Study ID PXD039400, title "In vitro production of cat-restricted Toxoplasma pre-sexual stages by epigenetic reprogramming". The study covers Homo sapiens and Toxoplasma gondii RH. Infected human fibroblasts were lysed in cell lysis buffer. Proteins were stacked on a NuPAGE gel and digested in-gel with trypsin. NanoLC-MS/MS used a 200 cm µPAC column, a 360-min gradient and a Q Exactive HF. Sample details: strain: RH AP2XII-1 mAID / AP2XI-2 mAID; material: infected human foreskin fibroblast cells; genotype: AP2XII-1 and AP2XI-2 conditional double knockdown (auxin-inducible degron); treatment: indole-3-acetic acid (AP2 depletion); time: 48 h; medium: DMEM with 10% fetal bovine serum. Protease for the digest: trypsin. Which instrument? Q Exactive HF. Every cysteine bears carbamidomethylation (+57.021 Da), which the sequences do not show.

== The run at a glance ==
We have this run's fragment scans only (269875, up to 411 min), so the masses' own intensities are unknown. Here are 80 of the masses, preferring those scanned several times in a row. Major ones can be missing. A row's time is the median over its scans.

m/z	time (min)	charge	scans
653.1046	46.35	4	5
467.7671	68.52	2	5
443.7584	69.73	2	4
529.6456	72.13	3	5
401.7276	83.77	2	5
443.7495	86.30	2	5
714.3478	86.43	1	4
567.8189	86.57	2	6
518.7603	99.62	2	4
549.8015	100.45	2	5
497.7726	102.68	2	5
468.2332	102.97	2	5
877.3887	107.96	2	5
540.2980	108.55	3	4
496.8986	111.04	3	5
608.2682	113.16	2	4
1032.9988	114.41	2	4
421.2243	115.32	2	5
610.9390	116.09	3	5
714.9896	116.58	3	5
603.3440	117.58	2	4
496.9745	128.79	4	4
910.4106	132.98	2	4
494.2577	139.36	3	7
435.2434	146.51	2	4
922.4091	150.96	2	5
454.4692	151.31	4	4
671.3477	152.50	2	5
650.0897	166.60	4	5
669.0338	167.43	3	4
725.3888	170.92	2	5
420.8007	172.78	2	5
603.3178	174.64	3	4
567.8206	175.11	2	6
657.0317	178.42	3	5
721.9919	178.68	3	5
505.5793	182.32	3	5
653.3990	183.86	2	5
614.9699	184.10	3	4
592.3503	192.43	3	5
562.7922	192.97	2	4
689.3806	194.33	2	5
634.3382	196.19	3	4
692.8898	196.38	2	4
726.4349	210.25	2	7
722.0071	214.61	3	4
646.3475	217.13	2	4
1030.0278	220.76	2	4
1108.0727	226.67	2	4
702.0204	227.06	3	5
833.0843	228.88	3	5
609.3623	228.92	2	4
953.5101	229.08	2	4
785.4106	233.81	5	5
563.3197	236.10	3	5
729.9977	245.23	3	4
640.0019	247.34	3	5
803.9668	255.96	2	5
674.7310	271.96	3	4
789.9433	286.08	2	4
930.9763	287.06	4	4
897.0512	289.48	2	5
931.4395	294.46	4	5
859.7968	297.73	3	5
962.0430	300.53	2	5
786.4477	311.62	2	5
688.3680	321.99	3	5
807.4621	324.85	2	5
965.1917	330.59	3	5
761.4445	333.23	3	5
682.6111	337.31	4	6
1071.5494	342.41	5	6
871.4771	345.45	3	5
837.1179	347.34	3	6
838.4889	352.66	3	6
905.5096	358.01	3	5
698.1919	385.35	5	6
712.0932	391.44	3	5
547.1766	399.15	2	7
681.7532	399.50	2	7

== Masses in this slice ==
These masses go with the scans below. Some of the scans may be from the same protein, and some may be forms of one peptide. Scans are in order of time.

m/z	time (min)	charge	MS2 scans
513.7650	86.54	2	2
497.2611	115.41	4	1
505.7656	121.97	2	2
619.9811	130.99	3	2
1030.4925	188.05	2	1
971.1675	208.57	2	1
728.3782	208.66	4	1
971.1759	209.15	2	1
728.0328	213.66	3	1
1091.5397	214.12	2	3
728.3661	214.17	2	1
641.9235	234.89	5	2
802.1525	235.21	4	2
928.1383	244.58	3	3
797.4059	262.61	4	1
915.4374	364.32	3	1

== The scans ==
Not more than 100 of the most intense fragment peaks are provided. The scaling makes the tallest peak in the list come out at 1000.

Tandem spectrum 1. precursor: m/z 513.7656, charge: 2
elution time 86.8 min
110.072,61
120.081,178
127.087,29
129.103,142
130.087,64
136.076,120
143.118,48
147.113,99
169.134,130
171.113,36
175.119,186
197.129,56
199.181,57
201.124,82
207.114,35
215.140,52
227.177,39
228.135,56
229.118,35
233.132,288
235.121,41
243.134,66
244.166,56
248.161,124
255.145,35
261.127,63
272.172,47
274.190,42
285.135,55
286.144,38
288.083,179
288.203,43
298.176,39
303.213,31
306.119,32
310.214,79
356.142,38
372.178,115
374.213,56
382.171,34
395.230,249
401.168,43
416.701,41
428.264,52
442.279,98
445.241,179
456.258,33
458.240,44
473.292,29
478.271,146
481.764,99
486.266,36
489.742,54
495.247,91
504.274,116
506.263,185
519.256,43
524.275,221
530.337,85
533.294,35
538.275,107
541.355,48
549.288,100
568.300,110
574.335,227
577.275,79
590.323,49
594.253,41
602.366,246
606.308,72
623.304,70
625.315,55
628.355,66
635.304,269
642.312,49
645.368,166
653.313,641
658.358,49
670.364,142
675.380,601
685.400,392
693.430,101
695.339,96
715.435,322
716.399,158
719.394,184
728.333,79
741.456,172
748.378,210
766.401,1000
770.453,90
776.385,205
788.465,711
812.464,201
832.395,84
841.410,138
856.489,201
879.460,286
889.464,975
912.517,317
Fragment matches: [(147.113, "y_1"), (248.161, "y_2"), (395.230, "y_3"), (524.275, "y_4"), (653.313, "y_5"), (766.401, "y_6"), (261.127, "b_2"), (374.213, "b_3"), (129.103, "y_1-H2O"), (130.087, "y_1-NH3"), (506.263, "y_4-H2O"), (635.304, "y_5-H2O"), (197.129, "b_2-CH4SO"), (310.214, "b_3-CH4SO"), (568.300, "b_5-CH4SO"), (233.132, "a_2"), (481.764, "p-CH4SO++"), (372.178, "int(LEE)"), (120.081, "F immonium")]
Peptide call: M[Oxidation]LLEEFTK
Confidence in the match: 0.99
Source protein: Calcium-binding protein TgpCaBP (TGRH88_074190, A0A7J6K452, Toxoplasma gondii)

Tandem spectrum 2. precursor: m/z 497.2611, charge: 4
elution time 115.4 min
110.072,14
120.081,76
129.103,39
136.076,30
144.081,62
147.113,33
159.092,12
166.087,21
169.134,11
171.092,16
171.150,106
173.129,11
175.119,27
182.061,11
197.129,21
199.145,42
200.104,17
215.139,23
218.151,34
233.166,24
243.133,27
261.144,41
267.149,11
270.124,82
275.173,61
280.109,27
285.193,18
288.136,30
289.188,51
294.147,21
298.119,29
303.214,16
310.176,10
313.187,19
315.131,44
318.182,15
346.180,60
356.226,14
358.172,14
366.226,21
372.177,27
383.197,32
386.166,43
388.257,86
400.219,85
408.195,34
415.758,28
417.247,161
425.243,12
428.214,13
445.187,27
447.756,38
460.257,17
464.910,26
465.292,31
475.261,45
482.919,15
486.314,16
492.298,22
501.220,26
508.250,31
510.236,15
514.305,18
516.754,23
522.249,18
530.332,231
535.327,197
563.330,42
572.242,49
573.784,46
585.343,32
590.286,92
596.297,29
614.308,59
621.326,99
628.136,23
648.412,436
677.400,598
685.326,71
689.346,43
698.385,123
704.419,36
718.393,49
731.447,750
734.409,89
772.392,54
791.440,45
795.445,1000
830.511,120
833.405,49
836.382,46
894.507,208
Fragment matches: [(147.113, "y_1"), (303.214, "y_2"), (475.261, "y_4"), (159.092, "y_4+++"), (590.286, "y_5"), (718.393, "y_6"), (833.405, "y_7"), (516.754, "y_9++"), (573.784, "y_10++"), (243.133, "b_2"), (614.308, "b_5"), (129.103, "y_1-H2O"), (508.250, "y_9-NH3++"), (621.326, "y_11-H2O++"), (596.297, "b_5-H2O"), (215.139, "a_2")]
Peptide call: IEIEEILNAQDKN[Deamidated]GDRK
Confidence in the match: 0.90
Source protein: Calcium-binding protein TgpCaBP (TGRH88_074190, A0A7J6K452, Toxoplasma gondii)

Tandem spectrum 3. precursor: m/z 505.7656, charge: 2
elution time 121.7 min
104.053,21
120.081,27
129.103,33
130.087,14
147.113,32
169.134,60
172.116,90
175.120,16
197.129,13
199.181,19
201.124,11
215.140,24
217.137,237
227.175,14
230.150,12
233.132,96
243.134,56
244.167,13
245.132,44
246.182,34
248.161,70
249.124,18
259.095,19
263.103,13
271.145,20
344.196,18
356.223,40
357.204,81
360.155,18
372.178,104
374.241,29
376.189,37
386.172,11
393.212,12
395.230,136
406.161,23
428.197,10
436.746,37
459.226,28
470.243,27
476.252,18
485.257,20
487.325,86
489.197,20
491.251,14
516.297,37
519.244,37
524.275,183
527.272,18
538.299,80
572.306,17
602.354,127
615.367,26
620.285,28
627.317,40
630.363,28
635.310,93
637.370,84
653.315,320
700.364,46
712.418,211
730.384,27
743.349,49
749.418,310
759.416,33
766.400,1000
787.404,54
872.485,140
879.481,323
Against scan 1, this peptide measures about 16.00 Da lighter. Recurring here: scan 1's y_1, y_2, y_3, y_4, y_5 and y_6. Shifted by that mass: scan 1's b_2 to 245.132.
Fragment matches: [(147.113, "y_1"), (248.161, "y_2"), (395.230, "y_3"), (524.275, "y_4"), (653.315, "y_5"), (766.400, "y_6"), (879.481, "y_7"), (245.132, "b_2"), (129.103, "y_1-H2O"), (130.087, "y_1-NH3"), (230.150, "y_2-H2O"), (635.310, "y_5-H2O"), (217.137, "a_2"), (199.181, "int(LL-CO)"), (215.140, "int(LE-CO)"), (227.175, "int(LL)"), (243.134, "int(LE)"), (249.124, "int(FT)"), (259.095, "int(EE)"), (372.178, "int(LEE)"), (406.161, "int(EEF)"), (519.244, "int(LEEF)"), (104.053, "M immonium"), (120.081, "F immonium")]
Peptide call: MLLEEFTK
Confidence in the match: 0.99
Source protein: Calcium-binding protein TgpCaBP (TGRH88_074190, A0A7J6K452, Toxoplasma gondii)

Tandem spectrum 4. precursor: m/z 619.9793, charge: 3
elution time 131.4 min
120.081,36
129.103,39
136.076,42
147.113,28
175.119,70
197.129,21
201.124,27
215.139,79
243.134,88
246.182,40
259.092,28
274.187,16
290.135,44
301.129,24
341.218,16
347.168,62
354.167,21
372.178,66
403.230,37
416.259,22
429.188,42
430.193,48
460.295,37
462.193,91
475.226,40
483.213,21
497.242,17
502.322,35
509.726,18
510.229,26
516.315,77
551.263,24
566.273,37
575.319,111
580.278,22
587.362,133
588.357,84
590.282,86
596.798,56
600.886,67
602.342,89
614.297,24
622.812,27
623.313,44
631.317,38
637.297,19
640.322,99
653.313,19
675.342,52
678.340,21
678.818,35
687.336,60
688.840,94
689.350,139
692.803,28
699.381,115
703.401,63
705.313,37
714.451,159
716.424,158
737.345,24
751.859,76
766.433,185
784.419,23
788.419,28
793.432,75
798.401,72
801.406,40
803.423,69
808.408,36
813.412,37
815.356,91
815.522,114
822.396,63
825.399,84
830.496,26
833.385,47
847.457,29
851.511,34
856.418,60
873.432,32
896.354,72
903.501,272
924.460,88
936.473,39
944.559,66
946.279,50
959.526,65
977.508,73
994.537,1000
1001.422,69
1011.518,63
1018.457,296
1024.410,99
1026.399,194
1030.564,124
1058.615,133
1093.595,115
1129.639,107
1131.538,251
Compared with scan 2, the neutral mass is about 128.10 Da lighter. The peaks in common include that scan's b_2 and b_5. Shifted by that mass: that scan's y_2 to 175.119 (y_1 here), y_4 to 347.168 (y_3 here), y_5 to 462.193 (y_4 here), y_6 to 590.282 (y_5 here), y_7 to 705.313 (y_6 here).
Fragment matches: [(175.119, "y_1"), (347.168, "y_3"), (462.193, "y_4"), (590.282, "y_5"), (705.313, "y_6"), (833.385, "y_7"), (1018.457, "y_9"), (509.726, "y_9++"), (1131.538, "y_10"), (566.273, "y_10++"), (622.812, "y_11++"), (687.336, "y_12++"), (751.859, "y_13++"), (808.408, "y_14++"), (243.134, "b_2"), (614.297, "b_5"), (815.356, "y_7-H2O"), (1001.422, "y_9-NH3"), (678.340, "y_12-H2O++"), (678.818, "y_12-NH3++"), (215.139, "a_2"), (341.218, "int(ILN)"), (354.167, "int(EIE-H2O)"), (372.178, "int(EIE)")]
Peptide call: IEIEEILNAQDKN[Deamidated]GDR
Confidence in the match: 0.99
Source protein: Calcium-binding protein TgpCaBP (TGRH88_074190, A0A7J6K452, Toxoplasma gondii)

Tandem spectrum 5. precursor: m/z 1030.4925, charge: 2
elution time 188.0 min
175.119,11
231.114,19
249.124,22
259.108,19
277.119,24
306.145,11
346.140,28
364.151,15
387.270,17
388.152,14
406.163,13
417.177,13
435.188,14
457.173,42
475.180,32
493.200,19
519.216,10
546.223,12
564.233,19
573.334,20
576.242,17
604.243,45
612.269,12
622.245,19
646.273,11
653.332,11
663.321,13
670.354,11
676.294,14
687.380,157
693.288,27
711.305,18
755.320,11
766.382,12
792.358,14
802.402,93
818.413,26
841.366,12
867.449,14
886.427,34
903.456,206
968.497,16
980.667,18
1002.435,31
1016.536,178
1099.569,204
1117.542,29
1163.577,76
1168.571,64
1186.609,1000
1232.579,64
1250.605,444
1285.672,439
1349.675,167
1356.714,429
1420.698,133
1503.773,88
Fragment matches: [(175.119, "y_1"), (387.270, "y_3"), (573.334, "y_5"), (687.380, "y_6"), (802.402, "y_7"), (903.456, "y_8"), (1016.536, "y_9"), (1163.577, "y_10"), (1250.605, "y_11"), (1349.675, "y_12"), (1420.698, "y_13"), (277.119, "b_2"), (406.163, "b_3"), (493.200, "b_4"), (711.305, "b_6"), (670.354, "y_6-NH3"), (886.427, "y_8-NH3"), (1099.569, "y_10-CH4SO"), (1186.609, "y_11-CH4SO"), (1232.579, "y_11-H2O"), (1285.672, "y_12-CH4SO"), (1356.714, "y_13-CH4SO"), (1503.773, "y_14-CH4SO"), (259.108, "b_2-H2O"), (388.152, "b_3-H2O"), (475.180, "b_4-H2O"), (622.245, "b_5-H2O"), (693.288, "b_6-H2O"), (792.358, "b_7-H2O"), (249.124, "a_2"), (306.145, "int(SFA)"), (346.140, "int(FES-H2O)"), (364.151, "int(FES)"), (435.188, "int(ESFA)")]
Peptide call: EFESFAVSM[Oxidation]LTDNGEVLR
Confidence in the match: 0.99
Source protein: Calcium-binding protein TgpCaBP (TGRH88_074190, A0A7J6K452, Toxoplasma gondii)

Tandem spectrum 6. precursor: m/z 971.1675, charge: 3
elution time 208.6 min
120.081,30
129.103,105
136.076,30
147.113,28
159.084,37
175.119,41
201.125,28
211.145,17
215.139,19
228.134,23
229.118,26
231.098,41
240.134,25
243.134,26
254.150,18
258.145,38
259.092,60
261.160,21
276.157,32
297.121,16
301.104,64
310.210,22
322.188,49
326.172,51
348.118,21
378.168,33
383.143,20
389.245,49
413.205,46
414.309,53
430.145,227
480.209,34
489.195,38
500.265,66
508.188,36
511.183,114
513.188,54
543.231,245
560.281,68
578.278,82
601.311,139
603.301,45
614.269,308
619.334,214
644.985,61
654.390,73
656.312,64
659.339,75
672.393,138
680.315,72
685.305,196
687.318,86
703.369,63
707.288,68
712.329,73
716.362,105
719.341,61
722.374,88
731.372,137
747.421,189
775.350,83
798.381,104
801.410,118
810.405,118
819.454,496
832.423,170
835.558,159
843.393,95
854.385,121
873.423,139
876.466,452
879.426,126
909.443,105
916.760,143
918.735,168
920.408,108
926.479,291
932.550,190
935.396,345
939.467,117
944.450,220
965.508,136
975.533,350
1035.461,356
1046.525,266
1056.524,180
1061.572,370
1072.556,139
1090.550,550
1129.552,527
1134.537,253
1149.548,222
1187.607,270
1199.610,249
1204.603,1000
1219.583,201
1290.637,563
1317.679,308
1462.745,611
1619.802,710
Fragment matches: [(147.113, "y_1"), (276.157, "y_2"), (389.245, "y_3"), (619.334, "y_5"), (747.421, "y_6"), (876.466, "y_7"), (975.533, "y_8"), (1090.550, "y_9"), (1204.603, "y_10"), (1317.679, "y_11"), (659.339, "y_11++"), (731.372, "y_13++"), (1619.802, "y_15"), (810.405, "y_15++"), (1046.525, "y_19++"), (672.393, "b_6"), (819.454, "b_7"), (932.550, "b_8"), (1061.572, "b_9"), (129.103, "y_1-H2O"), (258.145, "y_2-H2O"), (500.265, "y_4-H2O"), (601.311, "y_5-H2O"), (1072.556, "y_9-H2O"), (722.374, "y_13-H2O++"), (801.410, "y_15-H2O++"), (654.390, "b_6-H2O"), (716.362, "b_13-H2O++"), (201.125, "int(TV)"), (215.139, "int(IT)"), (228.134, "int(LN)"), (229.118, "int(VE)"), (231.098, "int(TE)"), (243.134, "int(IE)"), (261.160, "int(FI)"), (378.168, "int(TEF)"), (120.081, "F immonium")]
Peptide call: KITVTEFIETEGTGSLNDVEKTELEK picked at isotope +1
Confidence in the match: 0.99
Source protein: Calcium-binding protein TgpCaBP (TGRH88_074190, A0A7J6K452, Toxoplasma gondii)

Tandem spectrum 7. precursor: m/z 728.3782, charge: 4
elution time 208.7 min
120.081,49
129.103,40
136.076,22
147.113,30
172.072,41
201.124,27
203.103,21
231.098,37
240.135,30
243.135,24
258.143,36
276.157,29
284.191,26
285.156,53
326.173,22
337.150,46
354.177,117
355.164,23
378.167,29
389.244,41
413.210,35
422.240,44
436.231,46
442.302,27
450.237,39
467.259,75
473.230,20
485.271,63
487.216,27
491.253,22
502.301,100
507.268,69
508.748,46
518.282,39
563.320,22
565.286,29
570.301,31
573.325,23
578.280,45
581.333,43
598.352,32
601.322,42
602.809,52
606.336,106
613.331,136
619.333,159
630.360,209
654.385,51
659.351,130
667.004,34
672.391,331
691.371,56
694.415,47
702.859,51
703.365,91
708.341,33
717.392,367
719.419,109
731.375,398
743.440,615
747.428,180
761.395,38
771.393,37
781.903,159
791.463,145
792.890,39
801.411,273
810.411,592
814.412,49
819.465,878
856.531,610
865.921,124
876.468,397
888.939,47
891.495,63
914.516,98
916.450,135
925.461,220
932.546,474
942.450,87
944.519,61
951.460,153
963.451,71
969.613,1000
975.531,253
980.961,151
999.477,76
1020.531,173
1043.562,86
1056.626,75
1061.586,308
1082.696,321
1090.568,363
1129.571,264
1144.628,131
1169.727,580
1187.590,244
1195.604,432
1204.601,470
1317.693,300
Fragment matches: [(147.113, "y_1"), (276.157, "y_2"), (389.244, "y_3"), (518.282, "y_4"), (619.333, "y_5"), (747.428, "y_6"), (876.468, "y_7"), (975.531, "y_8"), (1090.568, "y_9"), (1204.601, "y_10"), (602.809, "y_10++"), (1317.693, "y_11"), (659.351, "y_11++"), (702.859, "y_12++"), (731.375, "y_13++"), (781.903, "y_14++"), (810.411, "y_15++"), (925.461, "y_17++"), (442.302, "b_4"), (672.391, "b_6"), (819.465, "b_7"), (932.546, "b_8"), (1061.586, "b_9"), (129.103, "y_1-H2O"), (258.143, "y_2-H2O"), (601.322, "y_5-H2O"), (1187.590, "y_10-NH3"), (801.411, "y_15-H2O++"), (865.921, "y_16-H2O++"), (916.450, "y_17-H2O++"), (980.961, "y_18-H2O++"), (654.385, "b_6-H2O"), (1144.628, "b_10-H2O"), (791.463, "a_7"), (201.124, "int(TV)"), (203.103, "int(TE-CO)"), (231.098, "int(TE)"), (243.135, "int(IE)"), (378.167, "int(TEF)"), (491.253, "int(TEFI)"), (120.081, "F immonium")]
Peptide call: KITVTEFIETEGTGSLNDVEKTELEK
Confidence in the match: 0.99
Source protein: Calcium-binding protein TgpCaBP (TGRH88_074190, A0A7J6K452, Toxoplasma gondii)
Probably mixed in: GNISILLLQNGLAK/2 at m/z 727.44, with b_2 172.072, b_3 285.156, b_5 485.271, y_5 502.301, y_6 630.360, y_7 743.440, y_8 856.531, y_9 969.613, y_10 1082.696, y_11 1169.727

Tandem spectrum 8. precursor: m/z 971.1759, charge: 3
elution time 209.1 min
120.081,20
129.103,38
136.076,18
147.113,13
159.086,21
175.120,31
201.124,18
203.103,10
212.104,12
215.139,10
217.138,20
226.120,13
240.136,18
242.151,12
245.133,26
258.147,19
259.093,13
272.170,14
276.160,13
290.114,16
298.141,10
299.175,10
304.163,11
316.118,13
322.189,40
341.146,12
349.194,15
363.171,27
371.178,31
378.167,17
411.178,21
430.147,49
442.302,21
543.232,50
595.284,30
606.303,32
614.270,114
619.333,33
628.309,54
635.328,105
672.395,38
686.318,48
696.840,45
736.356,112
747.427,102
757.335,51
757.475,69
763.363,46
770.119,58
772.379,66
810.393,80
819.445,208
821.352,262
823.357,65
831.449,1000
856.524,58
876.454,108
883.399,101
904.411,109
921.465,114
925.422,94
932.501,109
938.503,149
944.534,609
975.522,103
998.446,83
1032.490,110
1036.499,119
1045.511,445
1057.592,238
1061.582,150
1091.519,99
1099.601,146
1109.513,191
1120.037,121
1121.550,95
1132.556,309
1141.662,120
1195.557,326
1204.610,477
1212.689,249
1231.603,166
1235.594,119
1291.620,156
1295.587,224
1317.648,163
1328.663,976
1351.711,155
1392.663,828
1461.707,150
Fragment matches: [(147.113, "y_1"), (276.160, "y_2"), (619.333, "y_5"), (747.427, "y_6"), (876.454, "y_7"), (975.522, "y_8"), (1204.610, "y_10"), (1120.037, "y_20++"), (442.302, "b_4"), (672.395, "b_6"), (819.445, "b_7"), (1061.582, "b_9"), (129.103, "y_1-H2O"), (258.147, "y_2-H2O"), (120.081, "F immonium")]
Peptide call: KITVTEFIETEGTGSLNDVEKTELEK picked at isotope +1
Confidence in the match: 0.90
Source protein: Calcium-binding protein TgpCaBP (TGRH88_074190, A0A7J6K452, Toxoplasma gondii)

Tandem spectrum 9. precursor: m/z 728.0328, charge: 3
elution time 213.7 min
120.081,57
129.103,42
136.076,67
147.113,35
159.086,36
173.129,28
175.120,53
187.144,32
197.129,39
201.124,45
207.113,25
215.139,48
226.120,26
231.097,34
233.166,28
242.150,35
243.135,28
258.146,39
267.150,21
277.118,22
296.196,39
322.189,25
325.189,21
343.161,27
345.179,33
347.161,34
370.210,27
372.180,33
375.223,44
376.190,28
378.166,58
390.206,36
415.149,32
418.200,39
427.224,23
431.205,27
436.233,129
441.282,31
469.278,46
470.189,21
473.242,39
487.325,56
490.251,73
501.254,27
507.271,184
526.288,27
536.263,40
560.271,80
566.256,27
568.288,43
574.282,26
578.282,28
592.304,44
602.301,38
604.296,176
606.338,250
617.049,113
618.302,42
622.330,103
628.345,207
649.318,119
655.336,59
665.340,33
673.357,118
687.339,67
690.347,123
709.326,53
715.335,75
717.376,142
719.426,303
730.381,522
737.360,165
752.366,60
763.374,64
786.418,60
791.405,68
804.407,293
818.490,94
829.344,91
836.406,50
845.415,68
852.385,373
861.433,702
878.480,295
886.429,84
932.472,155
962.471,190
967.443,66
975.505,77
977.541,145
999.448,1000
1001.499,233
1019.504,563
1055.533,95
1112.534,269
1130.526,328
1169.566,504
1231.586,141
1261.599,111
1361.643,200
Fragment matches: [(147.113, "y_1"), (375.223, "y_3"), (490.251, "y_4"), (604.296, "y_5"), (717.376, "y_6"), (804.407, "y_7"), (861.433, "y_8"), (962.471, "y_9"), (1019.504, "y_10"), (215.139, "b_2"), (129.103, "y_1-H2O"), (258.146, "y_2-H2O"), (1001.499, "y_10-H2O"), (501.254, "y_10-H2O++"), (1130.526, "y_11-H2O"), (566.256, "y_11-NH3++"), (1231.586, "y_12-H2O"), (737.360, "y_14-H2O++"), (197.129, "b_2-H2O"), (296.196, "b_3-H2O"), (526.288, "b_5-H2O"), (673.357, "b_6-H2O"), (187.144, "a_2"), (343.161, "int(LND)"), (378.166, "int(TEF)"), (390.206, "int(EFI)"), (120.081, "F immonium")]
Peptide call: ITVTEFIETEGTGSLNDVEK
Confidence in the match: 0.99
Source protein: Calcium-binding protein TgpCaBP (TGRH88_074190, A0A7J6K452, Toxoplasma gondii)

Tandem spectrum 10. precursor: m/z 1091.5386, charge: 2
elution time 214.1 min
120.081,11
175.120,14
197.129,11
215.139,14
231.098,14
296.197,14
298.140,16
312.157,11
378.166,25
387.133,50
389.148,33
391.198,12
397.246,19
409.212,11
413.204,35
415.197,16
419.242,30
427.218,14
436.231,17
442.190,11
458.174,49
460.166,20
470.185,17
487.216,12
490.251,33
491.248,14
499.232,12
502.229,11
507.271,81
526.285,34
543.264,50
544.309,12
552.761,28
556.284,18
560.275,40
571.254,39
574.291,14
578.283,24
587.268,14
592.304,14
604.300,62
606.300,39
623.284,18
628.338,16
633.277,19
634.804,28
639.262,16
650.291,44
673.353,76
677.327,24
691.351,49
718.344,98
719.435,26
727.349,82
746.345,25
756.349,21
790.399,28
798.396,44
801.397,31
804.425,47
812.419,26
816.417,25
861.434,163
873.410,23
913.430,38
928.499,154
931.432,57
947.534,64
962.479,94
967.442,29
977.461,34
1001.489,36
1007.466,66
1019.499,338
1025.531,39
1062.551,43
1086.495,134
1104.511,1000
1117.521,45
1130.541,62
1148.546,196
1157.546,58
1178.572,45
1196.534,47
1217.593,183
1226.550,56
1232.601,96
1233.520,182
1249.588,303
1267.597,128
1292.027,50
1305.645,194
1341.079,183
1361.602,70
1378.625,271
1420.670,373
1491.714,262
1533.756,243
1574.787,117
Same neutral mass as scan 9, in a different charge state and at about the same time. Recurring here: that scan's b_2, y_4, y_5, y_7, y_8, y_9 and y_10.
Fragment matches: [(490.251, "y_4"), (604.300, "y_5"), (804.425, "y_7"), (861.434, "y_8"), (962.479, "y_9"), (1019.499, "y_10"), (1148.546, "y_11"), (1249.588, "y_12"), (1378.625, "y_13"), (1491.714, "y_14"), (215.139, "b_2"), (544.309, "b_5"), (587.268, "y_5-NH3"), (1001.489, "y_10-H2O"), (1130.541, "y_11-H2O"), (1361.602, "y_13-NH3"), (197.129, "b_2-H2O"), (296.197, "b_3-H2O"), (397.246, "b_4-H2O"), (526.285, "b_5-H2O"), (673.353, "b_6-H2O"), (378.166, "int(TEF)"), (491.248, "int(TEFI)"), (120.081, "F immonium")]
Peptide call: ITVTEFIETEGTGSLNDVEK
Confidence in the match: 0.90
Source protein: Calcium-binding protein TgpCaBP (TGRH88_074190, A0A7J6K452, Toxoplasma gondii)

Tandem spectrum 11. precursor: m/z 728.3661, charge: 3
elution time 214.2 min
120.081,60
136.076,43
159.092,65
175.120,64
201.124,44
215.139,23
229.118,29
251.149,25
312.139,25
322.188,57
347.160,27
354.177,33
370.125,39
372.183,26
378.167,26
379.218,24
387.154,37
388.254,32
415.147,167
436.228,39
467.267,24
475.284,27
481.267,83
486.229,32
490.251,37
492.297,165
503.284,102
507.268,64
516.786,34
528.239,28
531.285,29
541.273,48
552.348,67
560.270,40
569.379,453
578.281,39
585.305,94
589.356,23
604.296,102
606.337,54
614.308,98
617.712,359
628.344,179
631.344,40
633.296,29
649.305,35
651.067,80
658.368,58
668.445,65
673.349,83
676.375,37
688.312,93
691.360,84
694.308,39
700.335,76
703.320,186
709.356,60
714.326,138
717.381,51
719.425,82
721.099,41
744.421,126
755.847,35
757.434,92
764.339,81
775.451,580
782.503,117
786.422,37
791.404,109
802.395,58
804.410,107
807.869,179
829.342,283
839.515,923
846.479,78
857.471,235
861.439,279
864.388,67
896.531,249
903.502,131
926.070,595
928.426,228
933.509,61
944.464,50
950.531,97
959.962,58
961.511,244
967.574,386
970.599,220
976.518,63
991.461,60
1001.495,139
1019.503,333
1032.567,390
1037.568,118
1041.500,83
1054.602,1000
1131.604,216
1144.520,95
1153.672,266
Fragment matches: [(490.251, "y_4"), (604.296, "y_5"), (717.381, "y_6"), (804.410, "y_7"), (861.439, "y_8"), (1019.503, "y_10"), (215.139, "b_2"), (691.360, "b_6"), (933.509, "b_8"), (944.464, "y_9-H2O"), (1001.495, "y_10-H2O"), (673.349, "b_6-H2O"), (120.081, "F immonium")]
Peptide call: ITVTEFIETEGTGSLNDVEK picked at isotope +1
Confidence in the match: 0.90
Source protein: Calcium-binding protein TgpCaBP (TGRH88_074190, A0A7J6K452, Toxoplasma gondii)

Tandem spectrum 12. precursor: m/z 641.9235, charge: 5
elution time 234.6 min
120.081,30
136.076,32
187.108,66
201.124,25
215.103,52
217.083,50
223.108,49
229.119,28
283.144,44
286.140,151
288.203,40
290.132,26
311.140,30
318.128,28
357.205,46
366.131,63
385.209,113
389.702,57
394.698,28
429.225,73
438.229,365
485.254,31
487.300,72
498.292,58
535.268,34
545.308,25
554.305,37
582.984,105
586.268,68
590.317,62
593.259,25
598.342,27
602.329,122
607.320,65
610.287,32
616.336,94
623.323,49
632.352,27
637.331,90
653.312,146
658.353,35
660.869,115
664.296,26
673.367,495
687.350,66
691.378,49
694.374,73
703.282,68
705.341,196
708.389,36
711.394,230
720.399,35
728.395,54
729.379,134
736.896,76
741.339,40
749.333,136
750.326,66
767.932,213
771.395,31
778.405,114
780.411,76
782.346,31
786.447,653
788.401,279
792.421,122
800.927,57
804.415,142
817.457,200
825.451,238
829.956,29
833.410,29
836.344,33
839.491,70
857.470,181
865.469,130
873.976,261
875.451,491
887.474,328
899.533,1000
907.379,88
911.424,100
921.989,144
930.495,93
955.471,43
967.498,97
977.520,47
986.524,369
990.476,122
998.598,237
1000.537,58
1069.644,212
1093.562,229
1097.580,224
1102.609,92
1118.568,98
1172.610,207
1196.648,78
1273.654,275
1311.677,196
Fragment matches: [(288.203, "y_2"), (554.305, "y_4"), (778.405, "y_6"), (389.702, "y_6++"), (875.451, "y_7"), (438.229, "y_7++"), (990.476, "y_8"), (1118.568, "y_9"), (616.336, "y_10++"), (736.896, "y_12++"), (800.927, "y_13++"), (857.470, "y_14++"), (921.989, "y_15++"), (986.524, "y_16++"), (1093.562, "y_18++"), (729.379, "y_18+++"), (366.131, "b_3"), (593.259, "b_5"), (664.296, "b_6"), (836.344, "b_8"), (907.379, "b_9"), (623.323, "y_5-H2O"), (429.225, "y_7-H2O++"), (607.320, "y_10-H2O++"), (728.395, "y_12-NH3++"), (792.421, "y_13-NH3++"), (977.520, "y_16-H2O++"), (223.108, "a_2"), (136.076, "Y immonium")]
Peptide call: SYDLNADGAIDVEELQQIIKDPHSHEIR
Confidence in the match: 0.99
Source protein: Calcium-binding protein TgpCaBP (TGRH88_074190, A0A7J6K452, Toxoplasma gondii)
Probably mixed in: DVAVLLADALQR/2 at m/z 642.37, with b_2 215.103, b_3 286.140, b_4 385.209, y_4 487.300, b_5 498.292, y_5 602.329, y_6 673.367, y_7 786.447, y_8 899.533, y_9 998.598, y_10 1069.644

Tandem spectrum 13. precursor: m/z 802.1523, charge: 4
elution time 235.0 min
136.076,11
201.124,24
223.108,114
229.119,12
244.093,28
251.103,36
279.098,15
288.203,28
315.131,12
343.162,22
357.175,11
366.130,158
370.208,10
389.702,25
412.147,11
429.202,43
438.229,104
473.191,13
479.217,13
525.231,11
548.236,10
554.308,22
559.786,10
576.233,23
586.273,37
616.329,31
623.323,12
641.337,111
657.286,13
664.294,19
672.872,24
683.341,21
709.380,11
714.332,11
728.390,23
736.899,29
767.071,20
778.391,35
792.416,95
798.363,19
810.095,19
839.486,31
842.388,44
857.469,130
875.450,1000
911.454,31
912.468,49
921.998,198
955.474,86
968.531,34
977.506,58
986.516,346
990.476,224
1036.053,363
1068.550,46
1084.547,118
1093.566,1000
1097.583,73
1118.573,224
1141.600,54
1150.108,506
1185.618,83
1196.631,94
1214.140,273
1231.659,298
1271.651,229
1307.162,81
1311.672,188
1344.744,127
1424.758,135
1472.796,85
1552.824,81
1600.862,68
Same neutral mass as scan 12, at another charge and at about the same time. The peaks in common include that scan's y_8, y_9, y_10++, y_12++, y_14++, y_15++, y_16++ and y_18++.
Fragment matches: [(288.203, "y_2"), (554.308, "y_4"), (641.337, "y_5"), (778.391, "y_6"), (389.702, "y_6++"), (875.450, "y_7"), (438.229, "y_7++"), (990.476, "y_8"), (1118.573, "y_9"), (559.786, "y_9++"), (1231.659, "y_10"), (616.329, "y_10++"), (1344.744, "y_11"), (672.872, "y_11++"), (1472.796, "y_12"), (736.899, "y_12++"), (1600.862, "y_13"), (857.469, "y_14++"), (921.998, "y_15++"), (986.516, "y_16++"), (1036.053, "y_17++"), (1093.566, "y_18++"), (1150.108, "y_19++"), (767.071, "y_19+++"), (1185.618, "y_20++"), (1214.140, "y_21++"), (1271.651, "y_22++"), (1307.162, "y_23++"), (251.103, "b_2"), (366.130, "b_3"), (479.217, "b_4"), (664.294, "b_6"), (623.323, "y_5-H2O"), (728.390, "y_12-NH3++"), (792.416, "y_13-NH3++"), (977.506, "y_16-H2O++"), (1084.547, "y_18-H2O++"), (1141.600, "y_19-NH3++"), (576.233, "b_5-NH3"), (223.108, "a_2"), (201.124, "int(DL-CO)"), (229.119, "int(DL)"), (244.093, "int(ADG)"), (279.098, "int(YD)"), (315.131, "int(ADGA)"), (343.162, "int(DLN)"), (357.175, "int(DGAI)"), (370.208, "int(LQQ)"), (473.191, "int(DVEE)"), (136.076, "Y immonium")]
Peptide call: SYDLNADGAIDVEELQQIIKDPHSHEIR
Confidence in the match: 0.99
Source protein: Calcium-binding protein TgpCaBP (TGRH88_074190, A0A7J6K452, Toxoplasma gondii)

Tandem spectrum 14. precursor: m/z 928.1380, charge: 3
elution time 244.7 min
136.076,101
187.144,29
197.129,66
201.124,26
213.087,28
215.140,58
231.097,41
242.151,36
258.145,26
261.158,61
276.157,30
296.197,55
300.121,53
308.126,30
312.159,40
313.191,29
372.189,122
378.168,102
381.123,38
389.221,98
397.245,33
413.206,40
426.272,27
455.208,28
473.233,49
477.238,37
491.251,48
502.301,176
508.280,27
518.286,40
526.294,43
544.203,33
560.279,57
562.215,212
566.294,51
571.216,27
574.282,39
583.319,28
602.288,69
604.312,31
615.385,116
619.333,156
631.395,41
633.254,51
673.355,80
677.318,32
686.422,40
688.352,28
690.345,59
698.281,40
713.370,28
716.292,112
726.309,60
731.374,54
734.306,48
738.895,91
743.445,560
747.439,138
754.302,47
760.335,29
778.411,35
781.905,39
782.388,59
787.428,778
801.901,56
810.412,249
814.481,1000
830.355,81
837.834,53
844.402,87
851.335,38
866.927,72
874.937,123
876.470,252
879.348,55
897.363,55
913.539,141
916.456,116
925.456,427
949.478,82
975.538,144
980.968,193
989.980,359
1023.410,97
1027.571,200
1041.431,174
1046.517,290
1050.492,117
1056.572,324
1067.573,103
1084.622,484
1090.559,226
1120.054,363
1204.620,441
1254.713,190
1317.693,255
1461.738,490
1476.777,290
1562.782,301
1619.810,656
Compared with scan 7, the neutral mass is about 128.09 Da lighter. The peaks in common include scan 7's y_8, y_9, y_10, y_11, y_13++, y_14++, y_15++ and y_17++.
Fragment matches: [(276.157, "y_2"), (518.286, "y_4"), (619.333, "y_5"), (747.439, "y_6"), (876.470, "y_7"), (975.538, "y_8"), (1090.559, "y_9"), (1204.620, "y_10"), (1317.693, "y_11"), (1461.738, "y_13"), (731.374, "y_13++"), (1562.782, "y_14"), (781.905, "y_14++"), (1619.810, "y_15"), (810.412, "y_15++"), (874.937, "y_16++"), (925.456, "y_17++"), (989.980, "y_18++"), (1046.517, "y_19++"), (1120.054, "y_20++"), (215.140, "b_2"), (258.145, "y_2-H2O"), (801.901, "y_15-NH3++"), (916.456, "y_17-H2O++"), (980.968, "y_18-H2O++"), (197.129, "b_2-H2O"), (296.197, "b_3-H2O"), (397.245, "b_4-H2O"), (526.294, "b_5-H2O"), (673.355, "b_6-H2O"), (187.144, "a_2"), (201.124, "int(TV)"), (213.087, "int(TE-H2O)"), (231.097, "int(TE)"), (372.189, "int(GSLN)"), (378.168, "int(TEF)"), (477.238, "int(VTEF)"), (491.251, "int(TEFI)")]
Peptide call: ITVTEFIETEGTGSLNDVEKTELEK
Confidence in the match: 0.99
Source protein: Calcium-binding protein TgpCaBP (TGRH88_074190, A0A7J6K452, Toxoplasma gondii)
Probably mixed in: SGYPSDFDATYCYGLGNVAGALIQNK/3 at m/z 927.76, with y_2 261.158, b_3 308.126, y_4 502.301, y_5 615.385, y_6 686.422, y_7 743.445, b_7 754.302, y_8 814.481, y_13 1254.713

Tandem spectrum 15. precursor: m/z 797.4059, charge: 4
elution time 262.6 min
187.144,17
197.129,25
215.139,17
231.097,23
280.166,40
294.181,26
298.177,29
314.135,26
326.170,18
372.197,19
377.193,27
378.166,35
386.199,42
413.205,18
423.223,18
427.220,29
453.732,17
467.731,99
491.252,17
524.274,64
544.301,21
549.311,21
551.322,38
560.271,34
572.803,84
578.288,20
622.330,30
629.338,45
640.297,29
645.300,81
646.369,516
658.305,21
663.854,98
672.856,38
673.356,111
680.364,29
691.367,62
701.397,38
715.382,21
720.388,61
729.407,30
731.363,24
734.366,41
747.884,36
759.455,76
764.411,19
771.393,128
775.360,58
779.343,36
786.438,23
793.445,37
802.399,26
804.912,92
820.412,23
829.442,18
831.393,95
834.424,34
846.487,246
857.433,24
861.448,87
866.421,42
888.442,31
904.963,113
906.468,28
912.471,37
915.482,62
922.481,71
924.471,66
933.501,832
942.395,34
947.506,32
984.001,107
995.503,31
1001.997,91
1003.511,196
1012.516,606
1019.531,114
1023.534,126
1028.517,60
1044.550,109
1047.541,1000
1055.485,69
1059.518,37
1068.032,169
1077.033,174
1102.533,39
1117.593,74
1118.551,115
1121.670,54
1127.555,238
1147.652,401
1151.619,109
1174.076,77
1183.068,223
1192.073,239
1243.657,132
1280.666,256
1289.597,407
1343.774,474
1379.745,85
Relative to scan 14, the neutral mass is about 404.20 Da heavier. Recurring here: scan 14's b_2. Shifted by that mass: that scan's y_2 to 680.364 (y_5 here), y_4 to 922.481 (y_7 here), y_5 to 1023.534 (y_8 here), y_6 to 1151.619 (y_9 here), y_7 to 1280.666 (y_10 here).
Fragment matches: [(294.181, "y_2"), (423.223, "y_3"), (551.322, "y_4"), (680.364, "y_5"), (793.445, "y_6"), (922.481, "y_7"), (1023.534, "y_8"), (1151.619, "y_9"), (1280.666, "y_10"), (1379.745, "y_11"), (747.884, "y_12++"), (804.912, "y_13++"), (861.448, "y_14++"), (904.963, "y_15++"), (984.001, "y_17++"), (1012.516, "y_18++"), (1077.033, "y_19++"), (1127.555, "y_20++"), (1192.073, "y_21++"), (215.139, "b_2"), (544.301, "b_5"), (691.367, "b_6"), (933.501, "b_8"), (924.471, "y_16-H2O++"), (1003.511, "y_18-H2O++"), (1068.032, "y_19-H2O++"), (1118.551, "y_20-H2O++"), (1183.068, "y_21-H2O++"), (197.129, "b_2-H2O"), (673.356, "b_6-H2O"), (786.438, "b_7-H2O"), (915.482, "b_8-H2O"), (187.144, "a_2"), (231.097, "int(TE)"), (378.166, "int(TEF)"), (491.252, "int(TEFI)")]
Peptide call: ITVTEFIETEGTGSLNDVEKTELEKEFK
Confidence in the match: 0.99
Source protein: Calcium-binding protein TgpCaBP (TGRH88_074190, A0A7J6K452, Toxoplasma gondii)
Probably mixed in: HHGPQTLYLPVTLSSIPVFQR/3 at m/z 797.44, with y_4 549.311, y_5 646.369, b_6 658.305, y_6 759.455, b_7 771.393, y_7 846.487, b_9 1047.541, y_10 1147.652, b_11 1243.657, y_12 1343.774

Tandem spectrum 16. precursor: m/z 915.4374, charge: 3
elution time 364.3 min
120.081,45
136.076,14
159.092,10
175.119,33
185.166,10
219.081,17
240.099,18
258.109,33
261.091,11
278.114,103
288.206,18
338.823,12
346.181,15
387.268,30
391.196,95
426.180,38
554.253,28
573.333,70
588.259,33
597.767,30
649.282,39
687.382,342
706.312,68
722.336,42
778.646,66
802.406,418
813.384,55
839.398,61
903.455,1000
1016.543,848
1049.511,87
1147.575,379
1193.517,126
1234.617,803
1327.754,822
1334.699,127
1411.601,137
Compared with scan 5, the neutral mass is about 684.32 Da heavier. Recurring here: that scan's y_1, y_3, y_5, y_6, y_7, y_8 and y_9.
Fragment matches: [(175.119, "y_1"), (288.206, "y_2"), (387.268, "y_3"), (573.333, "y_5"), (687.382, "y_6"), (802.406, "y_7"), (903.455, "y_8"), (1016.543, "y_9"), (1147.575, "y_10"), (1234.617, "y_11"), (258.109, "b_2"), (1193.517, "b_9"), (1411.601, "b_11"), (706.312, "b_11++"), (240.099, "b_2-H2O"), (426.180, "b_3-H2O"), (588.259, "b_9-H2O++"), (219.081, "int(SM)"), (346.181, "int(MLT)"), (120.081, "F immonium"), (159.092, "W immonium")]
Peptide call: EQWEKEFESFAVSMLTDNGEVLR
Confidence in the match: 0.99
Source protein: Calcium-binding protein TgpCaBP (TGRH88_074190, A0A7J6K452, Toxoplasma gondii)

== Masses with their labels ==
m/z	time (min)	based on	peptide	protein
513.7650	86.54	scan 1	M[Oxidation]LLEEFTK	TGRH88_074190
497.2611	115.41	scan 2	IEIEEILNAQDKN[Deamidated]GDRK	TGRH88_074190
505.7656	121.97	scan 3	MLLEEFTK	TGRH88_074190
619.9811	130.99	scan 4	IEIEEILNAQDKN[Deamidated]GDR	TGRH88_074190
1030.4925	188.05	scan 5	EFESFAVSM[Oxidation]LTDNGEVLR	TGRH88_074190
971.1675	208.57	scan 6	KITVTEFIETEGTGSLNDVEKTELEK picked at isotope +1	TGRH88_074190
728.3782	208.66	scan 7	KITVTEFIETEGTGSLNDVEKTELEK	TGRH88_074190
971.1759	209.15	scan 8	KITVTEFIETEGTGSLNDVEKTELEK picked at isotope +1	TGRH88_074190
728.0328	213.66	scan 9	ITVTEFIETEGTGSLNDVEK	TGRH88_074190
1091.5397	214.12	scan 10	ITVTEFIETEGTGSLNDVEK	TGRH88_074190
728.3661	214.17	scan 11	ITVTEFIETEGTGSLNDVEK picked at isotope +1	TGRH88_074190
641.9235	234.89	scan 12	SYDLNADGAIDVEELQQIIKDPHSHEIR	TGRH88_074190
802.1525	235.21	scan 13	SYDLNADGAIDVEELQQIIKDPHSHEIR	TGRH88_074190
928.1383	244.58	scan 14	ITVTEFIETEGTGSLNDVEKTELEK	TGRH88_074190
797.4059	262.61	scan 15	ITVTEFIETEGTGSLNDVEKTELEKEFK	TGRH88_074190
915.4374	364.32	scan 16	EQWEKEFESFAVSMLTDNGEVLR	TGRH88_074190

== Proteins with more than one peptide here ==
- Scans 1, 2, 3, 4, 5, 6, 7, 8, 9, 10, 11, 12, 13, 14, 15 and 16: 10 peptides of Calcium-binding protein TgpCaBP (TGRH88_074190, A0A7J6K452, Toxoplasma gondii). These scans cover residues 193-273 and 283-305 of its 335 residues.